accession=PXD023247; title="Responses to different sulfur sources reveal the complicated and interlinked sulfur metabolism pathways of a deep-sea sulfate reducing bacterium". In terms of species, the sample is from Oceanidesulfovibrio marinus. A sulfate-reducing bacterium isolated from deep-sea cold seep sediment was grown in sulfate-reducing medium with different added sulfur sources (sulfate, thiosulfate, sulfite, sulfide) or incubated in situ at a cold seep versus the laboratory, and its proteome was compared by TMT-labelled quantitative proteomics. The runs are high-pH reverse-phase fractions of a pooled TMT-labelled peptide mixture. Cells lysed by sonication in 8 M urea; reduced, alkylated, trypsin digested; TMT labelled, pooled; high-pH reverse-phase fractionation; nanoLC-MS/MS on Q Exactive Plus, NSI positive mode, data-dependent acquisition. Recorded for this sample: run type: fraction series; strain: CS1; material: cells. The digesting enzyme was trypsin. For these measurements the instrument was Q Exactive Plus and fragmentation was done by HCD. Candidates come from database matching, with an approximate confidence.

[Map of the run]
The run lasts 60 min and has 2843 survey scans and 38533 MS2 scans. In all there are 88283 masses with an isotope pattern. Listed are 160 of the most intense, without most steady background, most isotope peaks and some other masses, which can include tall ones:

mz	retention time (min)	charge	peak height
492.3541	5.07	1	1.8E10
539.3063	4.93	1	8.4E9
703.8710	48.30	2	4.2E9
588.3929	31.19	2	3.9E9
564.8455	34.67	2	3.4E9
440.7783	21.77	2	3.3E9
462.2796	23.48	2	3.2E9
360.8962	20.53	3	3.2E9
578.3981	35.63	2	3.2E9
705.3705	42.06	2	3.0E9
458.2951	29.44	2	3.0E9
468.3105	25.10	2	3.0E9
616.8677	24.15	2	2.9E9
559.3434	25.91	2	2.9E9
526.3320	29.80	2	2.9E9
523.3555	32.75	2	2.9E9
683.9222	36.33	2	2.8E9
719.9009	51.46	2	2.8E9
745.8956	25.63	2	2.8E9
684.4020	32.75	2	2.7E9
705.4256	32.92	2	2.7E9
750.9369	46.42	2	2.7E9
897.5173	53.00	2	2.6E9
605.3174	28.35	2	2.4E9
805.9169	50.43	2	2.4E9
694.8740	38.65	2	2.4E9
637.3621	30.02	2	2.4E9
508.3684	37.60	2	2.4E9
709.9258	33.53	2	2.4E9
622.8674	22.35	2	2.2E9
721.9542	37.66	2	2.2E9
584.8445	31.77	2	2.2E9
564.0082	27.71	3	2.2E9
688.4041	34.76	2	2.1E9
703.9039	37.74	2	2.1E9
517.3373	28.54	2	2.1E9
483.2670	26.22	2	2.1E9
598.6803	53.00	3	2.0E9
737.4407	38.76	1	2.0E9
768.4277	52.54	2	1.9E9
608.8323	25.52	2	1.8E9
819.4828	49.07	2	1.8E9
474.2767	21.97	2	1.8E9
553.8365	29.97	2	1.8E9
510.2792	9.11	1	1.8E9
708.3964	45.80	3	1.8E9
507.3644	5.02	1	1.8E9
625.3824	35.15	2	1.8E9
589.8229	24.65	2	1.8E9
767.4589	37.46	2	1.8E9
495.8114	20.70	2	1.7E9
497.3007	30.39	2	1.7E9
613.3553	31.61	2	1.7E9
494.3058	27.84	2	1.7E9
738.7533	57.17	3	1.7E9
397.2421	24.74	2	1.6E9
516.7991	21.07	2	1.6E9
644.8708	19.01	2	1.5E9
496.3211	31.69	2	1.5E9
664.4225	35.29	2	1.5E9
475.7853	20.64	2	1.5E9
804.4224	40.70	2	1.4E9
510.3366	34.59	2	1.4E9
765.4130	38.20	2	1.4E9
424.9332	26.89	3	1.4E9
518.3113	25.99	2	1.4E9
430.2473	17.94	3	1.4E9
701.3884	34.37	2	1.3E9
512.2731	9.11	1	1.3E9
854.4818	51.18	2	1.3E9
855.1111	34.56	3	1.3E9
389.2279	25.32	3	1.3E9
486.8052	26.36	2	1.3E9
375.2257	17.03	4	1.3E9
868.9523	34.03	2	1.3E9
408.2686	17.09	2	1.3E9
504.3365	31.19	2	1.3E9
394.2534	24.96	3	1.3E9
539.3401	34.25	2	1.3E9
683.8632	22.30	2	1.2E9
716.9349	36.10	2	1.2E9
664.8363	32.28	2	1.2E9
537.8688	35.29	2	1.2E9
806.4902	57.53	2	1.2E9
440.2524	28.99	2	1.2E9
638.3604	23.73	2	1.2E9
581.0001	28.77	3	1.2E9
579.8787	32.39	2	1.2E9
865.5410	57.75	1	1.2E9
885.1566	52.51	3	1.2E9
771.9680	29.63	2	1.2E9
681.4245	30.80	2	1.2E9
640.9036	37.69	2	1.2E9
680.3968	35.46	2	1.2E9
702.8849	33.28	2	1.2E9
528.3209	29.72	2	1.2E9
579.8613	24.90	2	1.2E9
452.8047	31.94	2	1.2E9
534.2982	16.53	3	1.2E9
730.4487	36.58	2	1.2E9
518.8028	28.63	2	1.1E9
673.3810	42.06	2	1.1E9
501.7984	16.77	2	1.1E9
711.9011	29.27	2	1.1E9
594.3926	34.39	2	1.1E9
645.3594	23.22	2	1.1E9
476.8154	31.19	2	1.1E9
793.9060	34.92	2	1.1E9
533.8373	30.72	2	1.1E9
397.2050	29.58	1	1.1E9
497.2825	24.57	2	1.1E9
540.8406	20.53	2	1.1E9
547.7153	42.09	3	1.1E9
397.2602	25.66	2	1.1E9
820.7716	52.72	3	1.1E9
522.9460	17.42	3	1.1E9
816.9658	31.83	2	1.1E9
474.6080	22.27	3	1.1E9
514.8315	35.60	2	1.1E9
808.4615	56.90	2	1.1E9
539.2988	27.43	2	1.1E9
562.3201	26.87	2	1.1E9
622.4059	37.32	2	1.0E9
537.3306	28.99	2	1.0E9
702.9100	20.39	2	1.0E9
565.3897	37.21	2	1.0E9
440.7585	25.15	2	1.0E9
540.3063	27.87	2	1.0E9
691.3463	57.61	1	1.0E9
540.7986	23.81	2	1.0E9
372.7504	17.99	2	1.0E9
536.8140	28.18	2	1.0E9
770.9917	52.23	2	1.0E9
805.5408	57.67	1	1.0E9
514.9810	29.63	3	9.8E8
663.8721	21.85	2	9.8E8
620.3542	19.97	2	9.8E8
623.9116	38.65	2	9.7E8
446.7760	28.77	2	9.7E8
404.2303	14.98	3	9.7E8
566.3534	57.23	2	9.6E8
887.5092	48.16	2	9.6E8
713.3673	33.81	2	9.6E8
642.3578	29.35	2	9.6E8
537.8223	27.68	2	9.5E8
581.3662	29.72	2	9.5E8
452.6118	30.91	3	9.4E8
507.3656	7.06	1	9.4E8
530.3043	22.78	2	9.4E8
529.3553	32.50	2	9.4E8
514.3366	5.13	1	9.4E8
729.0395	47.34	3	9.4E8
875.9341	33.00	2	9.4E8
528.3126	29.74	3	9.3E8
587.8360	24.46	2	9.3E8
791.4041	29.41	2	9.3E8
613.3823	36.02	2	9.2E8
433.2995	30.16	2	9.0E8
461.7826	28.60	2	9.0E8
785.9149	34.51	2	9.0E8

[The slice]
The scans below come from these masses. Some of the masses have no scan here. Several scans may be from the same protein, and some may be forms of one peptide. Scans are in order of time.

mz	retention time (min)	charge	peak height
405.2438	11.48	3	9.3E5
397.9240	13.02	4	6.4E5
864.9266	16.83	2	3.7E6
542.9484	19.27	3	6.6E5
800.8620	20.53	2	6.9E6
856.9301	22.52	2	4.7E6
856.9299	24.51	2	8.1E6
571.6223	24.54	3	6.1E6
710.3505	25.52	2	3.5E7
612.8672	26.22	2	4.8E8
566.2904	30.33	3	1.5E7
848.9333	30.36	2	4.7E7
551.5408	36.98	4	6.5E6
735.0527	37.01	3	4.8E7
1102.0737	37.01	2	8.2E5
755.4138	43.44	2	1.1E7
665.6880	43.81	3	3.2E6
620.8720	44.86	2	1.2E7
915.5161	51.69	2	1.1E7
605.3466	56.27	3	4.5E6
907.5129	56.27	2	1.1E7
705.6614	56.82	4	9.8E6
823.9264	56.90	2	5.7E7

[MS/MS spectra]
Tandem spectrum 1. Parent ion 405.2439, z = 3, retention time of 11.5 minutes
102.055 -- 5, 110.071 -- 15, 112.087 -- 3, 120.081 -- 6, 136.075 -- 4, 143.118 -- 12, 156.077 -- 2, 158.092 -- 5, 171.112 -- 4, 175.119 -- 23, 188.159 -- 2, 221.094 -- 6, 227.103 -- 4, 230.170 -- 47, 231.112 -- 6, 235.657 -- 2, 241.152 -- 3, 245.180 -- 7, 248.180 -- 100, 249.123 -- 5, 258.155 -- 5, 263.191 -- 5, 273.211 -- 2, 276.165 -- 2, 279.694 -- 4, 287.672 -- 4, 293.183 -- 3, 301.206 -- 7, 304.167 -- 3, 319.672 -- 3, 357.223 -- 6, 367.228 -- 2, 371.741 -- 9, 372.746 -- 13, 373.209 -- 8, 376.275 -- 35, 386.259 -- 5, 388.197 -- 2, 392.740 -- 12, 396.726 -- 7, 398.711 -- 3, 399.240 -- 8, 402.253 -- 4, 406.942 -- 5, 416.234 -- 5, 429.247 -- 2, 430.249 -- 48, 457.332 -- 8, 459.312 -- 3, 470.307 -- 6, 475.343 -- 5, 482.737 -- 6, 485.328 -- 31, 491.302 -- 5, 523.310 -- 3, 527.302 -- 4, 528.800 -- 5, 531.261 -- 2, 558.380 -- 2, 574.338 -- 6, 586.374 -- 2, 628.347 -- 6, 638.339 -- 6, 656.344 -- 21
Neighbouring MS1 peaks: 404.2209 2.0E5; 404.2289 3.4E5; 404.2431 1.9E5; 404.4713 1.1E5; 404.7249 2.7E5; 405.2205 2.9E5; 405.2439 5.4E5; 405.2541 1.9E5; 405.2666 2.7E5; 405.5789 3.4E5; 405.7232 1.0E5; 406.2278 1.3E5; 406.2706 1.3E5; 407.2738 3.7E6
Peak identities: none
Top candidate: no peptide assigned

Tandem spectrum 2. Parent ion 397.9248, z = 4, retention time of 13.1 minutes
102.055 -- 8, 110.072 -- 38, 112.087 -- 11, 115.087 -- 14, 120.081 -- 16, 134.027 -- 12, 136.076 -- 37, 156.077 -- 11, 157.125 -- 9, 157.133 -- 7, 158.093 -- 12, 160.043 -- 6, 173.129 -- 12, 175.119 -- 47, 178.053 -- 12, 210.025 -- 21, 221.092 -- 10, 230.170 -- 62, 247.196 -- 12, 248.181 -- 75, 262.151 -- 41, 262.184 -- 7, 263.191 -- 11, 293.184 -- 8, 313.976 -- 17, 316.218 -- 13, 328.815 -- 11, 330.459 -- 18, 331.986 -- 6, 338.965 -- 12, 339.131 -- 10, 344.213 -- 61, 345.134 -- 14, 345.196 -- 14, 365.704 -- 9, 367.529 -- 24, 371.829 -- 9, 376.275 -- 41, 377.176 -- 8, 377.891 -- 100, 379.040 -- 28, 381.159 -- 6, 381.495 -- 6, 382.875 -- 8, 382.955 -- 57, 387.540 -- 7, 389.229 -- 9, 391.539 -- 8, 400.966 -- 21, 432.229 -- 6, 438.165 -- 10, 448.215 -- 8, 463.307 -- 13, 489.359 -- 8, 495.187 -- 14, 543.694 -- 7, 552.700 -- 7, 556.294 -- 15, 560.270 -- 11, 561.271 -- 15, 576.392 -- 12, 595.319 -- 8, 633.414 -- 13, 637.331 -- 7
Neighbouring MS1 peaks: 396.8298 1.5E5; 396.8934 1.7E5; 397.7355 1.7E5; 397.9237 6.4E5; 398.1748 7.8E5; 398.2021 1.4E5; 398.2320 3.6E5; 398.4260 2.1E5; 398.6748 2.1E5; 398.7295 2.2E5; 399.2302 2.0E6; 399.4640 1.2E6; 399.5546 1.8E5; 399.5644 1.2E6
Peak identities: none
Top candidate: not identified

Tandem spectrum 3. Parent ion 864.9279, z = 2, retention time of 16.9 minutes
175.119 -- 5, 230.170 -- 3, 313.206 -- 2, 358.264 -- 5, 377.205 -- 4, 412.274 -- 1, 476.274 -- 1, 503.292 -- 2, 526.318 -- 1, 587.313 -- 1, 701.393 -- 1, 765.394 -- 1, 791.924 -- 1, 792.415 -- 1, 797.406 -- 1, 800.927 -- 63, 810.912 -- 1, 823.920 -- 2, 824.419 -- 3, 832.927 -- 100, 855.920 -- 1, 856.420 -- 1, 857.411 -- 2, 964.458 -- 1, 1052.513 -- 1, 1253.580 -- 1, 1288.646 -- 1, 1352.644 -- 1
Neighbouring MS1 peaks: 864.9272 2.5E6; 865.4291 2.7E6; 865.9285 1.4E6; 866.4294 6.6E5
Peak identities: y1 = 175.119, y7 = 765.394, y10 = 1052.513, y12 = 1253.580, y13 = 1352.644, b1 = 377.205, b2 = 476.274, b7 = 964.458, y7-CH4SO = 701.393, y13-CH4SO = 1288.646, b2-CH4SO = 412.274, b3-CH4SO = 526.318, parent-CH4SO++ = 832.927, parent-H2O++ = 855.920, parent-NH3++ = 856.420, whole tag = 230.170
Top candidate: [TMT6plex]-M[Oxidation]VNSGTEATM[Oxidation]SALR (90%)
From: Glutamate-1-semialdehyde 2,1-aminomutase (hemL, A0A6P1ZE28)

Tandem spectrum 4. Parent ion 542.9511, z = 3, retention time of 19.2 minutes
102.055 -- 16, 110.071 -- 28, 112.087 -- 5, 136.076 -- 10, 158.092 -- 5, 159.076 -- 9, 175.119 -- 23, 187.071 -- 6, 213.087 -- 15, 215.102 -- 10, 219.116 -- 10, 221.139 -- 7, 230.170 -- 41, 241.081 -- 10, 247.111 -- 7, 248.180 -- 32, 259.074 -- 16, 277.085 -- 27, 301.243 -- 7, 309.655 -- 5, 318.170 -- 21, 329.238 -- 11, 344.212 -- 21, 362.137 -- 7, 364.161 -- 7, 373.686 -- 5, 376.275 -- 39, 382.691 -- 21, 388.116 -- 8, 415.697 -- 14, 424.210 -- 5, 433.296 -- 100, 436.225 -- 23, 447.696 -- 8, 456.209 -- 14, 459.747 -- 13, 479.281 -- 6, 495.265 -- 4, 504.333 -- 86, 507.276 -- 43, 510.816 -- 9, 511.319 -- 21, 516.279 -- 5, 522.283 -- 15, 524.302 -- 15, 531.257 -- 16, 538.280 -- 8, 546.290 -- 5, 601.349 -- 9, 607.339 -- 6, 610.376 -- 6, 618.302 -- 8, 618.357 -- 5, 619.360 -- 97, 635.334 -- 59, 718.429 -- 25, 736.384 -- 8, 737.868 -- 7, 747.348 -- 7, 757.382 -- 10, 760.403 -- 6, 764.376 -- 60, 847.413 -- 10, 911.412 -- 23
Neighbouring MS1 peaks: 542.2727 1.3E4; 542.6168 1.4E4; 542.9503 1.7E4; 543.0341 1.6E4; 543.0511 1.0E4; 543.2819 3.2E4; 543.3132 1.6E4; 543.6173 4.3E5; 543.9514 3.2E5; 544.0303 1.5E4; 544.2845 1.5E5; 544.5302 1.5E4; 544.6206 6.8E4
Peak identities: none
Top candidate: no peptide assigned

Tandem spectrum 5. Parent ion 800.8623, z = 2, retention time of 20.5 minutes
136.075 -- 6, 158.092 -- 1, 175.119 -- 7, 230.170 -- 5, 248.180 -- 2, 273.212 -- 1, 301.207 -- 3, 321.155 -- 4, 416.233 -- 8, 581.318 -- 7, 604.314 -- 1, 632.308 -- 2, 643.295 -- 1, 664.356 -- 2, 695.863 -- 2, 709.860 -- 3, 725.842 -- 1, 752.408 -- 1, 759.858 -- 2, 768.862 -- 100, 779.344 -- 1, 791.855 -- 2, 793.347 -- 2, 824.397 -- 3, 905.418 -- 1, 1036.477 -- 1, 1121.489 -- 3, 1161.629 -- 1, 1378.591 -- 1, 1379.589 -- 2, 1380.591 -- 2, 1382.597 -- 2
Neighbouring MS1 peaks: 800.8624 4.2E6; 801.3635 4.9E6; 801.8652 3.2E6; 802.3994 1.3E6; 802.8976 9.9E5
Peak identities: y1 = 175.119, b1 = 301.207, b2 = 416.233, b4 = 632.308, b5 = 779.344, y1-NH3 = 158.092, y2-NH3 = 321.155, y7-CH4SO = 905.418, y9-CH4SO = 1121.489, b8-CH4SO = 1036.477, a1 = 273.212, a4 = 604.314, parent-CH4SO++ = 768.862, parent-H2O++ = 791.855, Y immonium = 136.075, whole tag = 230.170
Top candidate: [TMT6plex]-ADSEM[Oxidation]YASYYR (99%)
From: Glutamate-1-semialdehyde 2,1-aminomutase (hemL, A0A6P1ZE28)

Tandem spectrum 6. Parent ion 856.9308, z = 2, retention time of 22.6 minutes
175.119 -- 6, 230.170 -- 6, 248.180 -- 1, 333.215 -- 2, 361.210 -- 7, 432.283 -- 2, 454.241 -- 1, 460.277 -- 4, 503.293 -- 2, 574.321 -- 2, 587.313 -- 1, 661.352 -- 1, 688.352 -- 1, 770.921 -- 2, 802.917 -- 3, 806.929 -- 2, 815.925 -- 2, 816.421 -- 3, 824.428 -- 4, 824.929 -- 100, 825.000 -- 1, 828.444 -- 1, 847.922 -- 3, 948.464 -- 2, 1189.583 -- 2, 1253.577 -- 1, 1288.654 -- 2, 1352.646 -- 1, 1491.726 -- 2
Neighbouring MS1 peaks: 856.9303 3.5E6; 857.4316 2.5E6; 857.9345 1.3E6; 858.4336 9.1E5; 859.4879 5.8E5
Compared with scan 3, this peptide measures about 15.99 Da lighter. Shared peaks include scan 3's y1, y12 and y13. Shifted by that mass: that scan's b1 to 361.210, b2 to 460.277, b7 to 948.464.
Peak identities: y1 = 175.119, y12 = 1253.577, y13 = 1352.646, b1 = 361.210, b2 = 460.277, b3 = 574.321, b4 = 661.352, b7 = 948.464, y12-CH4SO = 1189.583, y13-CH4SO = 1288.654, a1 = 333.215, a2 = 432.283, parent-CH4SO++ = 824.929, parent-H2O++ = 847.922, whole tag = 230.170
Top candidate: [TMT6plex]-MVNSGTEATM[Oxidation]SALR (90%)
From: Glutamate-1-semialdehyde 2,1-aminomutase (hemL, A0A6P1ZE28)

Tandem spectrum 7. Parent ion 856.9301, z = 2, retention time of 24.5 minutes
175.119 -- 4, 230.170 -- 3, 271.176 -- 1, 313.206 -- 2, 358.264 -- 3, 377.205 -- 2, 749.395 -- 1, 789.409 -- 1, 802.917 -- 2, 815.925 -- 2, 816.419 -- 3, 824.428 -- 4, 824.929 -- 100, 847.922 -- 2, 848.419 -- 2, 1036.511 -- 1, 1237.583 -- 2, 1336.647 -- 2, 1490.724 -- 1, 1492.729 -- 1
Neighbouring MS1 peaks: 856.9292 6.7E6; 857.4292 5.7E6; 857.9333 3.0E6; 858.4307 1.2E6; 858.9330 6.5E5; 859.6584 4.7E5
Against scan 3, the neutral mass is about 16.00 Da lighter. Shared peaks include that scan's b1 and y1. Moved by the same mass: that scan's y7 to 749.395, y10 to 1036.511, y12 to 1237.583, y13 to 1336.647.
Peak identities: y1 = 175.119, y7 = 749.395, y10 = 1036.511, y12 = 1237.583, y13 = 1336.647, b1 = 377.205, y2-NH3 = 271.176, parent-CH4SO++ = 824.929, parent-H2O++ = 847.922, parent-NH3++ = 848.419, whole tag = 230.170
Top candidate: [TMT6plex]-M[Oxidation]VNSGTEATMSALR (90%)
From: Glutamate-1-semialdehyde 2,1-aminomutase (hemL, A0A6P1ZE28)

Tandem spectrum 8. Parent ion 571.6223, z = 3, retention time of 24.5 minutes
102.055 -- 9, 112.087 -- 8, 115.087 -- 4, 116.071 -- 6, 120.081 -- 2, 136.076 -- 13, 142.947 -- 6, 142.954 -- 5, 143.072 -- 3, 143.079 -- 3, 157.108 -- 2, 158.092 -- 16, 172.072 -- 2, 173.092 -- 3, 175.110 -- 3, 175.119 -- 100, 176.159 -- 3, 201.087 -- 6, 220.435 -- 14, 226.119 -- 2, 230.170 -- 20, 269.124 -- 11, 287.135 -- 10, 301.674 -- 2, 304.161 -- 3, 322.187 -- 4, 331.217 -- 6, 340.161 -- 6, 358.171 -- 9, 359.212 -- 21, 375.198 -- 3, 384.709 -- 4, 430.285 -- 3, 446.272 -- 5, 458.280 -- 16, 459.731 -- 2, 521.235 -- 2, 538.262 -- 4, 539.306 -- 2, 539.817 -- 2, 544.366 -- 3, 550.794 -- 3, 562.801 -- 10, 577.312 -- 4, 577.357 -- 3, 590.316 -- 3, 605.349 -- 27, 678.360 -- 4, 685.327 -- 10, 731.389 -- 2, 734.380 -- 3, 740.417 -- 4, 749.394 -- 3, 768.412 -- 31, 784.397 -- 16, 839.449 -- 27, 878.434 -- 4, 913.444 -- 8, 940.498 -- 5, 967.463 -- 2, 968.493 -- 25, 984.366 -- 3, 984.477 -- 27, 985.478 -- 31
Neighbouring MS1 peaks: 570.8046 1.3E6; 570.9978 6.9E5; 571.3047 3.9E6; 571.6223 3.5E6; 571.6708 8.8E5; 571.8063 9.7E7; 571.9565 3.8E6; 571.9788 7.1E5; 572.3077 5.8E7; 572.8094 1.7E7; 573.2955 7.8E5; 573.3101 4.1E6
Peak identities: y1 = 175.119, y4 = 446.272, y5 = 577.312, y6 = 678.360, y7 = 749.394, y7++ = 375.198, y8 = 878.434, b3 = 590.316, y1-H2O = 157.108, y1-NH3 = 158.092, y7-H2O = 731.389, internal-VNSG = 358.171, E immonium = 102.055, R-NH3 immonium = 112.087, whole tag = 230.170
Top candidate: [TMT6plex]-M[Oxidation]VNSGTEATMSALR (99%)
From: Glutamate-1-semialdehyde 2,1-aminomutase (hemL, A0A6P1ZE28)
Probably co-isolated: [TMT6plex]-EVFYAER, charge 2, m/z 571.81; its peaks: y2 = 304.161, b2 = 458.280, y4 = 538.262, b3 = 605.349, y5 = 685.327, b4 = 768.412, y6 = 784.397, b5 = 839.449, b6 = 968.493

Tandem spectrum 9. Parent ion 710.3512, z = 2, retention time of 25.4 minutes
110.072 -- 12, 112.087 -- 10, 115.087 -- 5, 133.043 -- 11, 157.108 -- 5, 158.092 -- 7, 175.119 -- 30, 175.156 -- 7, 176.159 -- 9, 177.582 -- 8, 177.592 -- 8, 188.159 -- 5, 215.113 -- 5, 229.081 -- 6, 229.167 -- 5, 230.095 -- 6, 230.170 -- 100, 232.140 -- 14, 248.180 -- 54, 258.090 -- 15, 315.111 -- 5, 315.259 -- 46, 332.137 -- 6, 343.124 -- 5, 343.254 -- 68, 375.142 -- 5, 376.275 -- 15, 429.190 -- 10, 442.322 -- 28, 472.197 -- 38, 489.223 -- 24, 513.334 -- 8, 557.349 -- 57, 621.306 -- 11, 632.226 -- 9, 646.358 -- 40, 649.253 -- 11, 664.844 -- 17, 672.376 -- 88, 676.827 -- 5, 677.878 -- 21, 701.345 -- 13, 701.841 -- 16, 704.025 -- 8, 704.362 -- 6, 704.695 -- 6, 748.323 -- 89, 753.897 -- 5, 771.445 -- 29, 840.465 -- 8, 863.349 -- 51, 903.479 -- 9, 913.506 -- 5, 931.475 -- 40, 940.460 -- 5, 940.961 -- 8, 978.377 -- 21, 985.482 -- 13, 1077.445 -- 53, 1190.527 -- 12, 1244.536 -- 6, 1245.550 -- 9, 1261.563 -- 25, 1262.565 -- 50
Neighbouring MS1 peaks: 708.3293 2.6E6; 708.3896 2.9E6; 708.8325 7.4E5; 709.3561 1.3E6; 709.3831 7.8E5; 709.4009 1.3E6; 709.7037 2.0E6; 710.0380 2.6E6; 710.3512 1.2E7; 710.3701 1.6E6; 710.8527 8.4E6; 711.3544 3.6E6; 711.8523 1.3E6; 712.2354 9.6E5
Peak identities: y1 = 175.119, y2 = 232.140, y4 = 489.223, y5 = 649.253, y6 = 748.323, y7 = 863.349, y8 = 978.377, y9 = 1077.445, b1 = 343.254, b2 = 442.322, b3 = 557.349, b4 = 672.376, b5 = 771.445, b6 = 931.475, y1-H2O = 157.108, y1-NH3 = 158.092, y2-NH3 = 215.113, y3-NH3 = 375.142, y4-NH3 = 472.197, y5-NH3 = 632.226, a1 = 315.259, a6 = 903.479, parent-H2O++ = 701.345, parent-NH3++ = 701.841, internal-C[Carbamidomethyl]P-CO = 230.095, internal-C[Carbamidomethyl]P = 258.090, internal-PC[Carbamidomethyl]G = 315.111, R-NH3 immonium = 112.087, C(cam) immonium = 133.043, whole tag = 230.170
Top candidate: [TMT6plex]-IVDDVC[Carbamidomethyl]PC[Carbamidomethyl]GR (99%)
From: Phenylacetate--CoA ligase (E8L03_04180, A0ABX6NNG0)

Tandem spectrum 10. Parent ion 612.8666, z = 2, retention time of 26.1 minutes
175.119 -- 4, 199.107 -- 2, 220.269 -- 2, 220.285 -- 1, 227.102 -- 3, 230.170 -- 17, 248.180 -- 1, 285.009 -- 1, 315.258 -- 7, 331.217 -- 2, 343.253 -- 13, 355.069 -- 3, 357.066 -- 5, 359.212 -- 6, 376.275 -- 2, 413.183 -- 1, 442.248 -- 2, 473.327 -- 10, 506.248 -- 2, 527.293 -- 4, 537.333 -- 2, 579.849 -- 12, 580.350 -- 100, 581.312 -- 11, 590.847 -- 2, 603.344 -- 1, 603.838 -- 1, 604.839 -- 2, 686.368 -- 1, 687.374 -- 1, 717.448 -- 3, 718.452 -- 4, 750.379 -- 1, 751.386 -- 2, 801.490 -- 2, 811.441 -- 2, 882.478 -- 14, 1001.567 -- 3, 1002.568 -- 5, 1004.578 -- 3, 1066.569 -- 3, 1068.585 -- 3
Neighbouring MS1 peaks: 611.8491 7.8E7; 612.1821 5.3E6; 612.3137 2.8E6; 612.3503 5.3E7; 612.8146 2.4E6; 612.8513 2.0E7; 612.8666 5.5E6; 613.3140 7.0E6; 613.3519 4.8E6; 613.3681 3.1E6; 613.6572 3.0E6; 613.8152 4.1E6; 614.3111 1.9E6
Peak identities: y1 = 175.119, y9 = 882.478, b1 = 343.253, a1 = 315.258, whole tag = 230.170
Top candidate: [TMT6plex]-IPGGVNSPVR (25%); else [TMT6plex]-LGGRSHGRR (10%)
More than one sequence is compatible with the scan.
From: Glutamate-1-semialdehyde 2,1-aminomutase (hemL, A0A6P1ZE28), if the peptide is right

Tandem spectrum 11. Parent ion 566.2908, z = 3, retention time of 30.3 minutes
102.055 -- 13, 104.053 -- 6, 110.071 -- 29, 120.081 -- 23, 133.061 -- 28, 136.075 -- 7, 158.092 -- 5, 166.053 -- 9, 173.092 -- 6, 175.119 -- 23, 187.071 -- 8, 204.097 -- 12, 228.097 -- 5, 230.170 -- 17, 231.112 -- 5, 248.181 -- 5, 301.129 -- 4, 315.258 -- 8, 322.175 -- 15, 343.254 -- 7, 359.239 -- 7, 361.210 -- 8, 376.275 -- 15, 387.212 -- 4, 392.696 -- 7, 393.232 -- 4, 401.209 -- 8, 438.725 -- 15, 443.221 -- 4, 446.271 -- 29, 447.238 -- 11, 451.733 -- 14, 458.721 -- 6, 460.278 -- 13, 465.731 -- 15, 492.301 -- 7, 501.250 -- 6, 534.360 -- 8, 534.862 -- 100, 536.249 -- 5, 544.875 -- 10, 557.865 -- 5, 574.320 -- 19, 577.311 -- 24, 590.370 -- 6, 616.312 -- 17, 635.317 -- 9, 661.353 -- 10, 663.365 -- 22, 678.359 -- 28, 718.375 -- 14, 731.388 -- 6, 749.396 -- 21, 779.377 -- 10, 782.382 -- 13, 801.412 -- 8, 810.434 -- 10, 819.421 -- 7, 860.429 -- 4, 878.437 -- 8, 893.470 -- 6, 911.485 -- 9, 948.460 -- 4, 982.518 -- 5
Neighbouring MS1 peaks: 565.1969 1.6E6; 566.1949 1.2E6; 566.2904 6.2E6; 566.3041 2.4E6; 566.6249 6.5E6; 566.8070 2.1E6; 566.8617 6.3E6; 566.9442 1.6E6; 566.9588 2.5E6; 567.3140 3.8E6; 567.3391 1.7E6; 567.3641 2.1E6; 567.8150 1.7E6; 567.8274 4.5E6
Against scan 8, the neutral mass is about 15.99 Da lighter. Recurring here: that scan's y1, y4, y5, y6, y7 and y8. Moved by the same mass: that scan's b3 to 574.320.
Peak identities: y1 = 175.119, y3 = 359.239, y4 = 446.271, y5 = 577.311, y6 = 678.359, y7 = 749.396, y8 = 878.437, b1 = 361.210, b2 = 460.278, b3 = 574.320, b4 = 661.353, b5 = 718.375, b6 = 819.421, b7 = 948.460, y1-NH3 = 158.092, y7-H2O = 731.388, y8-H2O = 860.429, b6-H2O = 801.412, E immonium = 102.055, M immonium = 104.053, whole tag = 230.170
Top candidate: [TMT6plex]-MVNSGTEATMSALR (99%)
From: Glutamate-1-semialdehyde 2,1-aminomutase (hemL, A0A6P1ZE28)

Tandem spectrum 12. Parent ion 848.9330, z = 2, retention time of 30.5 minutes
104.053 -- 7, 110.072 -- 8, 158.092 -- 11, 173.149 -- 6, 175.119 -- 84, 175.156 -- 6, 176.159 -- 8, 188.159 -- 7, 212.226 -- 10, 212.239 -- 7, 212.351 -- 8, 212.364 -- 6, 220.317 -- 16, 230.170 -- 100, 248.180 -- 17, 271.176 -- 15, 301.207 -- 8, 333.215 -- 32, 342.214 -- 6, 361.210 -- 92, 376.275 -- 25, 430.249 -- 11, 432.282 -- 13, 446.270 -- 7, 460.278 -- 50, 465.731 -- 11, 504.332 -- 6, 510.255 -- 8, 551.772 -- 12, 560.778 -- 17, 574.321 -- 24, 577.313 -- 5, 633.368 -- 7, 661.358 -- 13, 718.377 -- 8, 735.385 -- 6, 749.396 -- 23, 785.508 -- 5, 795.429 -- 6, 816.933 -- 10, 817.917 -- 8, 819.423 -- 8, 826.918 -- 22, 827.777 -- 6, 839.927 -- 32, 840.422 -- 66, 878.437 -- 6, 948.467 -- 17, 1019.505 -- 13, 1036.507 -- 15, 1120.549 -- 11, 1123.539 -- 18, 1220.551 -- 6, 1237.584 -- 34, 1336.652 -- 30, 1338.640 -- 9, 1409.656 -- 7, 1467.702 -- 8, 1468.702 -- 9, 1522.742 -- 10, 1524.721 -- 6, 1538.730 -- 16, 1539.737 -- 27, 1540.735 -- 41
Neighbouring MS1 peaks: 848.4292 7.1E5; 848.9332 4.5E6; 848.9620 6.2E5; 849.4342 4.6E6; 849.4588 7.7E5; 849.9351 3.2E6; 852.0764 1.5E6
The same neutral mass as scan 11, at another charge and at about the same time. The peaks in common include that scan's b5, b6, b7, y1, y4, y5, y7 and y8.
Peak identities: y1 = 175.119, y4 = 446.270, y5 = 577.313, y7 = 749.396, y8 = 878.437, y10 = 1036.507, y11 = 1123.539, y12 = 1237.584, y13 = 1336.652, b1 = 361.210, b2 = 460.278, b3 = 574.321, b4 = 661.358, b5 = 718.377, b6 = 819.423, b7 = 948.467, b8 = 1019.505, b9 = 1120.549, b12 = 1409.656, b13 = 1522.742, y1-NH3 = 158.092, y2-NH3 = 271.176, y3-NH3 = 342.214, y12-NH3 = 1220.551, a1 = 333.215, a2 = 432.282, parent-H2O++ = 839.927, parent-NH3++ = 840.422, M immonium = 104.053, whole tag = 230.170
Top candidate: [TMT6plex]-MVNSGTEATMSALR (99%)
From: Glutamate-1-semialdehyde 2,1-aminomutase (hemL, A0A6P1ZE28)

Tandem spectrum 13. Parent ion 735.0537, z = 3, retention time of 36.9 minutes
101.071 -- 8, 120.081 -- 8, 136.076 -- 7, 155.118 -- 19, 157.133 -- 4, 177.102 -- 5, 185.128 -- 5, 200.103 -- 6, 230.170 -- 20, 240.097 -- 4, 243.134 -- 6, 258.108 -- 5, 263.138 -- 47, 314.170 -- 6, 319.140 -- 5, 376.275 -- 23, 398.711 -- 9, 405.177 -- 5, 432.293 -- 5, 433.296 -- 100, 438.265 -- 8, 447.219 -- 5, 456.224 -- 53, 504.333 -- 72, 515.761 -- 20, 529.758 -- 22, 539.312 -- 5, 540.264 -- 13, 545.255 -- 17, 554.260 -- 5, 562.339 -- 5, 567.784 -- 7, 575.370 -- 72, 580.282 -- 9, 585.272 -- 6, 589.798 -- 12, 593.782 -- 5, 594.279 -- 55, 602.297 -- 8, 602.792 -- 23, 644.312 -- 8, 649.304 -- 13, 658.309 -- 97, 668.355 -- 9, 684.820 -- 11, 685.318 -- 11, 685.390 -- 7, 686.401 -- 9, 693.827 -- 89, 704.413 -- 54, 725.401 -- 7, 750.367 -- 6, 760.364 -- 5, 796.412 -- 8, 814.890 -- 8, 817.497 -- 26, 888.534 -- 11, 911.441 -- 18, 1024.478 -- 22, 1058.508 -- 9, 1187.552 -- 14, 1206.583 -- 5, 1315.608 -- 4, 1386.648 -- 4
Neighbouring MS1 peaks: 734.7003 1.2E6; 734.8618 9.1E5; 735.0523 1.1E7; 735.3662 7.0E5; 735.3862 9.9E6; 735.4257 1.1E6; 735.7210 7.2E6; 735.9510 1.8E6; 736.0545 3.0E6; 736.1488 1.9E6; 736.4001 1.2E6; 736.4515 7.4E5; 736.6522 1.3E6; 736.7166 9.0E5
Peak identities: y1 = 376.275, y2 = 433.296, y3 = 504.333, y4 = 575.370, y5 = 704.413, y6 = 817.497, y7 = 888.534, b2 = 438.265, b3 = 539.312, b4 = 668.355, b5 = 796.412, b5++ = 398.711, b6 = 911.441, b6++ = 456.224, b7 = 1058.508, b7++ = 529.758, b8 = 1187.552, b8++ = 594.279, b9 = 1315.608, b9++ = 658.309, b10 = 1386.648, b10++ = 693.827, b11++ = 750.367, b12++ = 814.890, y5-H2O = 686.401, b6-H2O++ = 447.219, b8-H2O++ = 585.272, b9-H2O++ = 649.304, b10-H2O++ = 684.820, b10-NH3++ = 685.318, internal-AL-CO = 157.133, internal-AL = 185.128, internal-QA = 200.103, internal-EQ-H2O = 240.097, internal-LE = 243.134, internal-EQ = 258.108, internal-ALE = 314.170, internal-FEQ = 405.177, Q immonium = 101.071, F immonium = 120.081, whole tag = 230.170
Top candidate: [TMT6plex]-AHTEQDFEQALEAAGK[TMT6plex] (99%)
From: Glutamate-1-semialdehyde 2,1-aminomutase (hemL, A0A6P1ZE28)

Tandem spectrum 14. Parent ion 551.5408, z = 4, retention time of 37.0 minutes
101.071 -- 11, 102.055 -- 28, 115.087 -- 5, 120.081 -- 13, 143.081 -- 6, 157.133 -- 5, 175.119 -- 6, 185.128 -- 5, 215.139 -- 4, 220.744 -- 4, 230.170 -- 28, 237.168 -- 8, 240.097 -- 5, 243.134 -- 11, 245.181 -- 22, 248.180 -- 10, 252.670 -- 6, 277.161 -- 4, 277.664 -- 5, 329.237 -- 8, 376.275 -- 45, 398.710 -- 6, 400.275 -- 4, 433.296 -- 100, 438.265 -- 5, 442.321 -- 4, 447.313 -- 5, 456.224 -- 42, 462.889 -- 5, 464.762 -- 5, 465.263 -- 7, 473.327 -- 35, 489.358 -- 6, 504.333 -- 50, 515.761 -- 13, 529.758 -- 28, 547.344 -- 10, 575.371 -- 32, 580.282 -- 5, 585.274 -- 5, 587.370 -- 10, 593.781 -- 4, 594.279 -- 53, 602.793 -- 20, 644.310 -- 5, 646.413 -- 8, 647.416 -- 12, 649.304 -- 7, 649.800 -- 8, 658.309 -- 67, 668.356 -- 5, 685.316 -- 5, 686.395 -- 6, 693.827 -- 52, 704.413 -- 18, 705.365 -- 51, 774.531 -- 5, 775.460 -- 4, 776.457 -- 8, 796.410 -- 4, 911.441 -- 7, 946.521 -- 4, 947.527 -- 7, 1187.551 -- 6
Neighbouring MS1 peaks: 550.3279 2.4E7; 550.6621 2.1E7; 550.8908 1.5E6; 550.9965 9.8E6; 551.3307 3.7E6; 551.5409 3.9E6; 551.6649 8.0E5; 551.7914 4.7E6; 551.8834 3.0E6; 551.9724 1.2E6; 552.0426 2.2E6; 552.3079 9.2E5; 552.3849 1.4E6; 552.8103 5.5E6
Same neutral mass as scan 13, at another charge and at about the same time. Recurring here: scan 13's b8++, b9++, b10++, y1, y2, y3, y4 and y5.
Peak identities: y1 = 376.275, y2 = 433.296, y3 = 504.333, y3++ = 252.670, y4 = 575.371, y5 = 704.413, b2 = 438.265, b4 = 668.356, b5 = 796.410, b5++ = 398.710, b6 = 911.441, b6++ = 456.224, b7++ = 529.758, b8 = 1187.551, b8++ = 594.279, b9++ = 658.309, b10++ = 693.827, b8-H2O++ = 585.274, b9-H2O++ = 649.304, b9-NH3++ = 649.800, b10-NH3++ = 685.316, internal-AA-CO = 115.087, internal-AA = 143.081, internal-AL-CO = 157.133, internal-AL = 185.128, internal-LE-CO = 215.139, internal-LE = 243.134, Q immonium = 101.071, E immonium = 102.055, F immonium = 120.081, whole tag = 230.170
Top candidate: [TMT6plex]-AHTEQDFEQALEAAGK[TMT6plex] (99%)
From: Glutamate-1-semialdehyde 2,1-aminomutase (hemL, A0A6P1ZE28)

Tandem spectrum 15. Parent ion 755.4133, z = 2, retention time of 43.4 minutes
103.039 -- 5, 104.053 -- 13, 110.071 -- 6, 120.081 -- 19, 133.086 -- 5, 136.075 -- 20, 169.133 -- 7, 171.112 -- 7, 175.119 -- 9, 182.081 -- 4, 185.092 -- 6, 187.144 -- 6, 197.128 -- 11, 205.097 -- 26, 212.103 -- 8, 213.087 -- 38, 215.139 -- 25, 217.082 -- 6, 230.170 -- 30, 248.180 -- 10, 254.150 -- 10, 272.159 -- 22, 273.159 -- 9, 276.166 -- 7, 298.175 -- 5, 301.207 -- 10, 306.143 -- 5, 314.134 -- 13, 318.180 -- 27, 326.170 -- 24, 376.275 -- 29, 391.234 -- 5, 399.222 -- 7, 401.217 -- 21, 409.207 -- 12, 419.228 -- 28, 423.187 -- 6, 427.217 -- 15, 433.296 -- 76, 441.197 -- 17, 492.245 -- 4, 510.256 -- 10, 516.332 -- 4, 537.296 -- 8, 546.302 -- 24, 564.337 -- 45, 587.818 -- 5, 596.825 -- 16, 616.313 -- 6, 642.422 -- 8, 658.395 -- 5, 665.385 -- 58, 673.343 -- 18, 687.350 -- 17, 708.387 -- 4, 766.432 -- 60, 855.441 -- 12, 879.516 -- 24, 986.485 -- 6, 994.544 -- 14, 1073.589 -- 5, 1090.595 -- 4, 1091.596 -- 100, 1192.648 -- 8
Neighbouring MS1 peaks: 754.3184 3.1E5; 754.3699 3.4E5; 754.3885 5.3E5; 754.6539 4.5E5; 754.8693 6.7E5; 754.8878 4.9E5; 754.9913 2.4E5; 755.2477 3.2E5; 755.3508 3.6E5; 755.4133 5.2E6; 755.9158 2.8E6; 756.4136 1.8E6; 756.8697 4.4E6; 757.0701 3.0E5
Peak identities: y1 = 376.275, y2 = 433.296, y3 = 564.337, y4 = 665.385, y5 = 766.432, y6 = 879.516, y7 = 994.544, y8 = 1091.596, y8++ = 546.302, y9 = 1192.648, y9++ = 596.825, b2 = 205.097, b3 = 318.180, b4 = 419.228, y8-H2O = 1073.589, y8-H2O++ = 537.296, y9-H2O++ = 587.818, b4-H2O = 401.217, a4 = 391.234, internal-GI = 171.112, internal-PD-CO = 185.092, internal-IT-CO = 187.144, internal-IT-H2O = 197.128, internal-PD = 213.087, internal-IT = 215.139, internal-GIT-H2O = 254.150, internal-GIT = 272.159, internal-TPD = 314.134, internal-PDL = 326.170, internal-ITPD = 427.217, M immonium = 104.053, F immonium = 120.081, whole tag = 230.170
Top candidate: FGITPDLTTMGK[TMT6plex] (99%)
From: Glutamate-1-semialdehyde 2,1-aminomutase (hemL, A0A6P1ZE28)

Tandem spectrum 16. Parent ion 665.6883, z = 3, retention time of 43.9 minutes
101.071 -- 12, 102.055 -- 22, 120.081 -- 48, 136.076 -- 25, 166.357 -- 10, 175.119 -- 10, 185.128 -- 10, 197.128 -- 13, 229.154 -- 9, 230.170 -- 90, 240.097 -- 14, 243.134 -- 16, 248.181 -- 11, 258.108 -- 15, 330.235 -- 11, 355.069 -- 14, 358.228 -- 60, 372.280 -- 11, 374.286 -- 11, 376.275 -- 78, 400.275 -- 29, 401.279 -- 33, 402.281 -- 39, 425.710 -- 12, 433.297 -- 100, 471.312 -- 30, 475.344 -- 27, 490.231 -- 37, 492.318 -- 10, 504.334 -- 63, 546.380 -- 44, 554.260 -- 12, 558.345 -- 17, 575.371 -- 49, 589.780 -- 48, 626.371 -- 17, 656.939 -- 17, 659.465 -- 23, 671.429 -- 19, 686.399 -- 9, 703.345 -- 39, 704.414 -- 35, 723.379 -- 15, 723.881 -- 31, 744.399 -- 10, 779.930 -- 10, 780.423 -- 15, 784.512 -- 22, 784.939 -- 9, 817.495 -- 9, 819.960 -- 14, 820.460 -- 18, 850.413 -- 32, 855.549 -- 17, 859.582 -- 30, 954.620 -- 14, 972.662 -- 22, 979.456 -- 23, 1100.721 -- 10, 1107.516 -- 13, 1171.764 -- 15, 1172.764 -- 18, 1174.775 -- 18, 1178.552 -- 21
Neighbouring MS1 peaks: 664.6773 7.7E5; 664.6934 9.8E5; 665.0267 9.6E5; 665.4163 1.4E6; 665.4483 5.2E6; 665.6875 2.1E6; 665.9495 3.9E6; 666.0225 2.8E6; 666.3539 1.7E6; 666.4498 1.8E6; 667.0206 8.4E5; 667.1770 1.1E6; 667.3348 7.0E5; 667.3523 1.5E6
Relative to scan 14, the neutral mass is about 208.09 Da lighter. Shared peaks include scan 14's y1, y2, y3, y4 and y5. Shifted by that mass: scan 14's b6 to 703.345 (b4 here), b8 to 979.456 (b6 here).
Peak identities: y1 = 376.275, y2 = 433.297, y3 = 504.334, y4 = 575.371, y5 = 704.414, y6 = 817.495, b4 = 703.345, b5 = 850.413, b6 = 979.456, b7 = 1107.516, b8 = 1178.552, y4-NH3 = 558.345, y5-H2O = 686.399, Q immonium = 101.071, E immonium = 102.055, F immonium = 120.081, whole tag = 230.170
Top candidate: [TMT6plex]-TEQDFEQALEAAGK[TMT6plex] (99%)
From: Glutamate-1-semialdehyde 2,1-aminomutase (hemL, A0A6P1ZE28)

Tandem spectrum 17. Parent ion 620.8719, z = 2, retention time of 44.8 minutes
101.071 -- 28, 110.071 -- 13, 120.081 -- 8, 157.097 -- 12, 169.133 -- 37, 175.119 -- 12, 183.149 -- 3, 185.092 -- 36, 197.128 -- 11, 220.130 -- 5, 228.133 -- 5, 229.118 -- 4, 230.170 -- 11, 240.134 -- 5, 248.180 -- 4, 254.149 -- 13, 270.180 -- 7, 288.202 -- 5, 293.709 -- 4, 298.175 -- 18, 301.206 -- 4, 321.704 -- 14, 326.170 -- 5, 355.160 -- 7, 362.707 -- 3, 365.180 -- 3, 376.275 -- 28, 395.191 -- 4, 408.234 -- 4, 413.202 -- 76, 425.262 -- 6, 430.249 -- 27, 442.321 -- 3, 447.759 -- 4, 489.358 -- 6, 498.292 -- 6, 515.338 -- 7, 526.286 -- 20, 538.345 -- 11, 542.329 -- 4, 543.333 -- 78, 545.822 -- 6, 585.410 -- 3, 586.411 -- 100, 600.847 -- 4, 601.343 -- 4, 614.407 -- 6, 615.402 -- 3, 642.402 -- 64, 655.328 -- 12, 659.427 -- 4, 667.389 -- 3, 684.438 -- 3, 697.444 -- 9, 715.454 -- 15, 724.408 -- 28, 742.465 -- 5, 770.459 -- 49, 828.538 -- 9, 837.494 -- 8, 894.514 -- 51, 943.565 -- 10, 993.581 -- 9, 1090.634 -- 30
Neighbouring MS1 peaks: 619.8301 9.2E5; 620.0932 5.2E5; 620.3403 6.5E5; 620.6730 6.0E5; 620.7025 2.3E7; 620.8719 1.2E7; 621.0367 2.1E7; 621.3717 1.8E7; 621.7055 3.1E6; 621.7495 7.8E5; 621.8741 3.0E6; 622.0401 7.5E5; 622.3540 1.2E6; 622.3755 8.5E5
Peak identities: none
Top candidate: unknown

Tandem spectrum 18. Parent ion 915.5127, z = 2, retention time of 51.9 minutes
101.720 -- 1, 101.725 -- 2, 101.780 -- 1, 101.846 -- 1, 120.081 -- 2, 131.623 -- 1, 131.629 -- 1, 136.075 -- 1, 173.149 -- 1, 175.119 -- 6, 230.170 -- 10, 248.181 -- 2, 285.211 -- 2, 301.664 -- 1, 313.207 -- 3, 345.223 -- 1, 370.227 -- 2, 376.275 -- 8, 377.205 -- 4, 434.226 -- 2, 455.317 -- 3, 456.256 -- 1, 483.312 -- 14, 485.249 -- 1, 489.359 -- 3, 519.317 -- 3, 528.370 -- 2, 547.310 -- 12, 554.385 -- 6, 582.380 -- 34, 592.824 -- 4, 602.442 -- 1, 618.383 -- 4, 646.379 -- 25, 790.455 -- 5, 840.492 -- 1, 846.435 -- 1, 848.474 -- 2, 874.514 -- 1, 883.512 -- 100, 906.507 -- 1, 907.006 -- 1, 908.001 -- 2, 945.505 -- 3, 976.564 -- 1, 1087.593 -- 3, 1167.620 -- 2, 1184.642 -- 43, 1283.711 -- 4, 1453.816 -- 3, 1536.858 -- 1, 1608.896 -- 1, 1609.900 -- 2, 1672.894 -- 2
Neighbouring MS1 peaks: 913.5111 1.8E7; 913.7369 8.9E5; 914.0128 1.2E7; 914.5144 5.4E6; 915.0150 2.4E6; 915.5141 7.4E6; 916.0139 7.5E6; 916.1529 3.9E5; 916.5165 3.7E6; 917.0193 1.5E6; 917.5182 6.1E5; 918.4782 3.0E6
Peak identities: y1 = 175.119, y3 = 345.223, y7 = 790.455, y10 = 1087.593, y11 = 1184.642, y11++ = 592.824, y12 = 1283.711, y14 = 1453.816, b1 = 377.205, b2 = 434.226, b3 = 547.310, b4 = 646.379, b6 = 840.492, y4-NH3 = 456.256, y11-NH3 = 1167.620, b2-CH4SO = 370.227, b3-CH4SO = 483.312, b4-CH4SO = 582.380, b8-CH4SO = 976.564, a3 = 519.317, a4 = 618.383, parent-CH4SO++ = 883.512, parent-H2O++ = 906.507, parent-NH3++ = 907.006, F immonium = 120.081, whole tag = 230.170
Top candidate: [TMT6plex]-M[Oxidation]GLVPPAEGFLQGLR (99%)
From: Glutamate-1-semialdehyde 2,1-aminomutase (hemL, A0A6P1ZE28)

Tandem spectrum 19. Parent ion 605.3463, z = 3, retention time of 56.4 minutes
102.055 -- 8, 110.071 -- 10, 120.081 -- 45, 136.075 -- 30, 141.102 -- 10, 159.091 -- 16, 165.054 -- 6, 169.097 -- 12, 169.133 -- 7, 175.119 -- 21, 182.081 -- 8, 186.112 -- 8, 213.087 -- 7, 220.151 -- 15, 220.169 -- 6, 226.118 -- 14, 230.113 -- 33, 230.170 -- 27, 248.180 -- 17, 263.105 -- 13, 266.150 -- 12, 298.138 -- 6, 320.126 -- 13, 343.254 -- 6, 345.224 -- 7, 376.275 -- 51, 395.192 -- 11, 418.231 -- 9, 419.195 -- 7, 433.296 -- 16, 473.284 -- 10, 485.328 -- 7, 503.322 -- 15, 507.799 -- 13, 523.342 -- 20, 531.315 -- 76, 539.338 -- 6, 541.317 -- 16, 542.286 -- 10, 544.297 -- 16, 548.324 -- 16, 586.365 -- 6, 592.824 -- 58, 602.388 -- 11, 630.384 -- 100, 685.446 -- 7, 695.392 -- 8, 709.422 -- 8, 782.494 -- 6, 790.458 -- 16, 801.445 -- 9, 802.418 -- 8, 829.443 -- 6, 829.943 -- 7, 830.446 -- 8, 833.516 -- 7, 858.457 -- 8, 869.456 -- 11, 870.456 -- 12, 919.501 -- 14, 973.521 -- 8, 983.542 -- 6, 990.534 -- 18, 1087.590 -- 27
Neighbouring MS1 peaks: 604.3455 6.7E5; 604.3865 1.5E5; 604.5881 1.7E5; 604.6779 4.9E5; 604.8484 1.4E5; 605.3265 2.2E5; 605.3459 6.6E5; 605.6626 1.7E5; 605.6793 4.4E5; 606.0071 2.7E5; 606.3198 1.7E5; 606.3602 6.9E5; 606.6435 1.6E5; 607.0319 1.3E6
Compared with scan 18, the neutral mass is about 15.99 Da lighter. The peaks in common include that scan's y1, y3, y7, y10 and y11++. Moved by the same mass: that scan's b2 to 418.231, b3 to 531.315, b4 to 630.384.
Peak identities: y1 = 175.119, y3 = 345.224, y4 = 473.284, y5 = 586.365, y7 = 790.458, y8 = 919.501, y9 = 990.534, y10 = 1087.590, y10++ = 544.297, y11++ = 592.824, b2 = 418.231, b3 = 531.315, b4 = 630.384, b5-H2O = 709.422, a3 = 503.322, a4 = 602.388, internal-PA-CO = 141.102, internal-PA = 169.097, internal-PPA = 266.150, internal-PAE = 298.138, internal-PPAE = 395.192, E immonium = 102.055, F immonium = 120.081, whole tag = 230.170
Top candidate: [TMT6plex]-MGLVPPAEGFLQGLR (99%)
From: Glutamate-1-semialdehyde 2,1-aminomutase (hemL, A0A6P1ZE28)

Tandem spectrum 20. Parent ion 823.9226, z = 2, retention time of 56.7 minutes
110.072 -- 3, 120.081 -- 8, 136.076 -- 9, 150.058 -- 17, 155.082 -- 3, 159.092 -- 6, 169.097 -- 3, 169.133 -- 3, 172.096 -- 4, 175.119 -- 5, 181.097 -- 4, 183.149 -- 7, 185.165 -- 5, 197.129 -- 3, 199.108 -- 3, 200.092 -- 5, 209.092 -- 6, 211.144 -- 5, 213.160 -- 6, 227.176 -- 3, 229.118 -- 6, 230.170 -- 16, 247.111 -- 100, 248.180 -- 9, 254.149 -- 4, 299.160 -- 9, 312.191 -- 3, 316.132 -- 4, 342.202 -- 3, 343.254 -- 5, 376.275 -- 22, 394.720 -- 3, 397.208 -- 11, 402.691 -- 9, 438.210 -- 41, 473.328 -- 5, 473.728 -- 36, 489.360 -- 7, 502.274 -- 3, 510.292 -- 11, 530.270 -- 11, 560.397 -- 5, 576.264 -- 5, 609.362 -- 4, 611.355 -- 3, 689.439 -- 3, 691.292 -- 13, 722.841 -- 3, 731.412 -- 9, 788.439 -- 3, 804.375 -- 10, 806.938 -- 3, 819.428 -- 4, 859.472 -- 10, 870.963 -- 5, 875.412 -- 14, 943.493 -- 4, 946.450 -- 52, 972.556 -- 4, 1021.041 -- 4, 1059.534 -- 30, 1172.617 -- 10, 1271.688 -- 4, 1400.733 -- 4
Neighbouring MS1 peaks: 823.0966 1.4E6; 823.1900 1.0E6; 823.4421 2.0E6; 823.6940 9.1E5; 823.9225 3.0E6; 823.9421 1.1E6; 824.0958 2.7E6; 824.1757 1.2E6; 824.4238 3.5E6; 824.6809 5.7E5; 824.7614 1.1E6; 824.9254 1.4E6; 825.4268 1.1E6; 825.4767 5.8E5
Peak identities: y1 = 150.058, y2 = 247.111, b3 = 576.264, b4 = 691.292, b5 = 804.375, b6 = 875.412, b7 = 946.450, b8 = 1059.534, b9 = 1172.617, b10 = 1271.688, b11 = 1400.733, internal-IV-CO = 185.165, internal-IV = 213.160, internal-II = 227.176, internal-DI = 229.118, internal-IVE = 342.202, whole tag = 230.170
Top candidate: [TMT6plex]-C[Carbamidomethyl]ADDIAAIIVEPM (99%)
From: Glutamate-1-semialdehyde 2,1-aminomutase (hemL, A0A6P1ZE28)

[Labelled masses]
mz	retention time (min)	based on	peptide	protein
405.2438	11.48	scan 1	unknown	-
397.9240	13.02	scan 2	unknown	-
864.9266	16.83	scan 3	[TMT6plex]-M[Oxidation]VNSGTEATM[Oxidation]SALR	hemL
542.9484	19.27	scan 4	unknown	-
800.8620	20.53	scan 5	[TMT6plex]-ADSEM[Oxidation]YASYYR	hemL
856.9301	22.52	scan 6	[TMT6plex]-MVNSGTEATM[Oxidation]SALR	hemL
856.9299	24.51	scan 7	[TMT6plex]-M[Oxidation]VNSGTEATMSALR	hemL
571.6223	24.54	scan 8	[TMT6plex]-M[Oxidation]VNSGTEATMSALR	hemL
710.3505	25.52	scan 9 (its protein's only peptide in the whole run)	[TMT6plex]-IVDDVC[Carbamidomethyl]PC[Carbamidomethyl]GR	Phenylacetate--CoA ligase (A0ABX6NNG0) (rests on one peptide)
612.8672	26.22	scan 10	[TMT6plex]-IPGGVNSPVR (only a guess)	hemL, if the peptide is right
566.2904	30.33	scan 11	[TMT6plex]-MVNSGTEATMSALR	hemL
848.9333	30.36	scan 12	[TMT6plex]-MVNSGTEATMSALR	hemL
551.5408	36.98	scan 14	[TMT6plex]-AHTEQDFEQALEAAGK[TMT6plex]	hemL
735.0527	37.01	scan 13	[TMT6plex]-AHTEQDFEQALEAAGK[TMT6plex]	hemL
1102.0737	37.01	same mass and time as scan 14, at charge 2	[TMT6plex]-AHTEQDFEQALEAAGK[TMT6plex]	hemL
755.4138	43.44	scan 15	FGITPDLTTMGK[TMT6plex]	hemL
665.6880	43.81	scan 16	[TMT6plex]-TEQDFEQALEAAGK[TMT6plex]	hemL
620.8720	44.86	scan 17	unknown	-
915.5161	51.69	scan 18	[TMT6plex]-M[Oxidation]GLVPPAEGFLQGLR	hemL
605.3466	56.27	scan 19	[TMT6plex]-MGLVPPAEGFLQGLR	hemL
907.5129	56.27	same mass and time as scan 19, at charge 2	[TMT6plex]-MGLVPPAEGFLQGLR	hemL
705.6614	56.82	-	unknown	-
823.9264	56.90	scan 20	[TMT6plex]-C[Carbamidomethyl]ADDIAAIIVEPM	hemL

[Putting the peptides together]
- Scans 3, 5, 6, 7, 8, 11, 12, 13, 14, 15, 16, 18, 19 and 20: 7 peptides of Glutamate-1-semialdehyde 2,1-aminomutase (hemL, A0A6P1ZE28). These scans cover residues 111-124, 194-206, 210-224, 254-265, 372-382 and 404-419 of its 422 residues. Scan 10 may belong here too.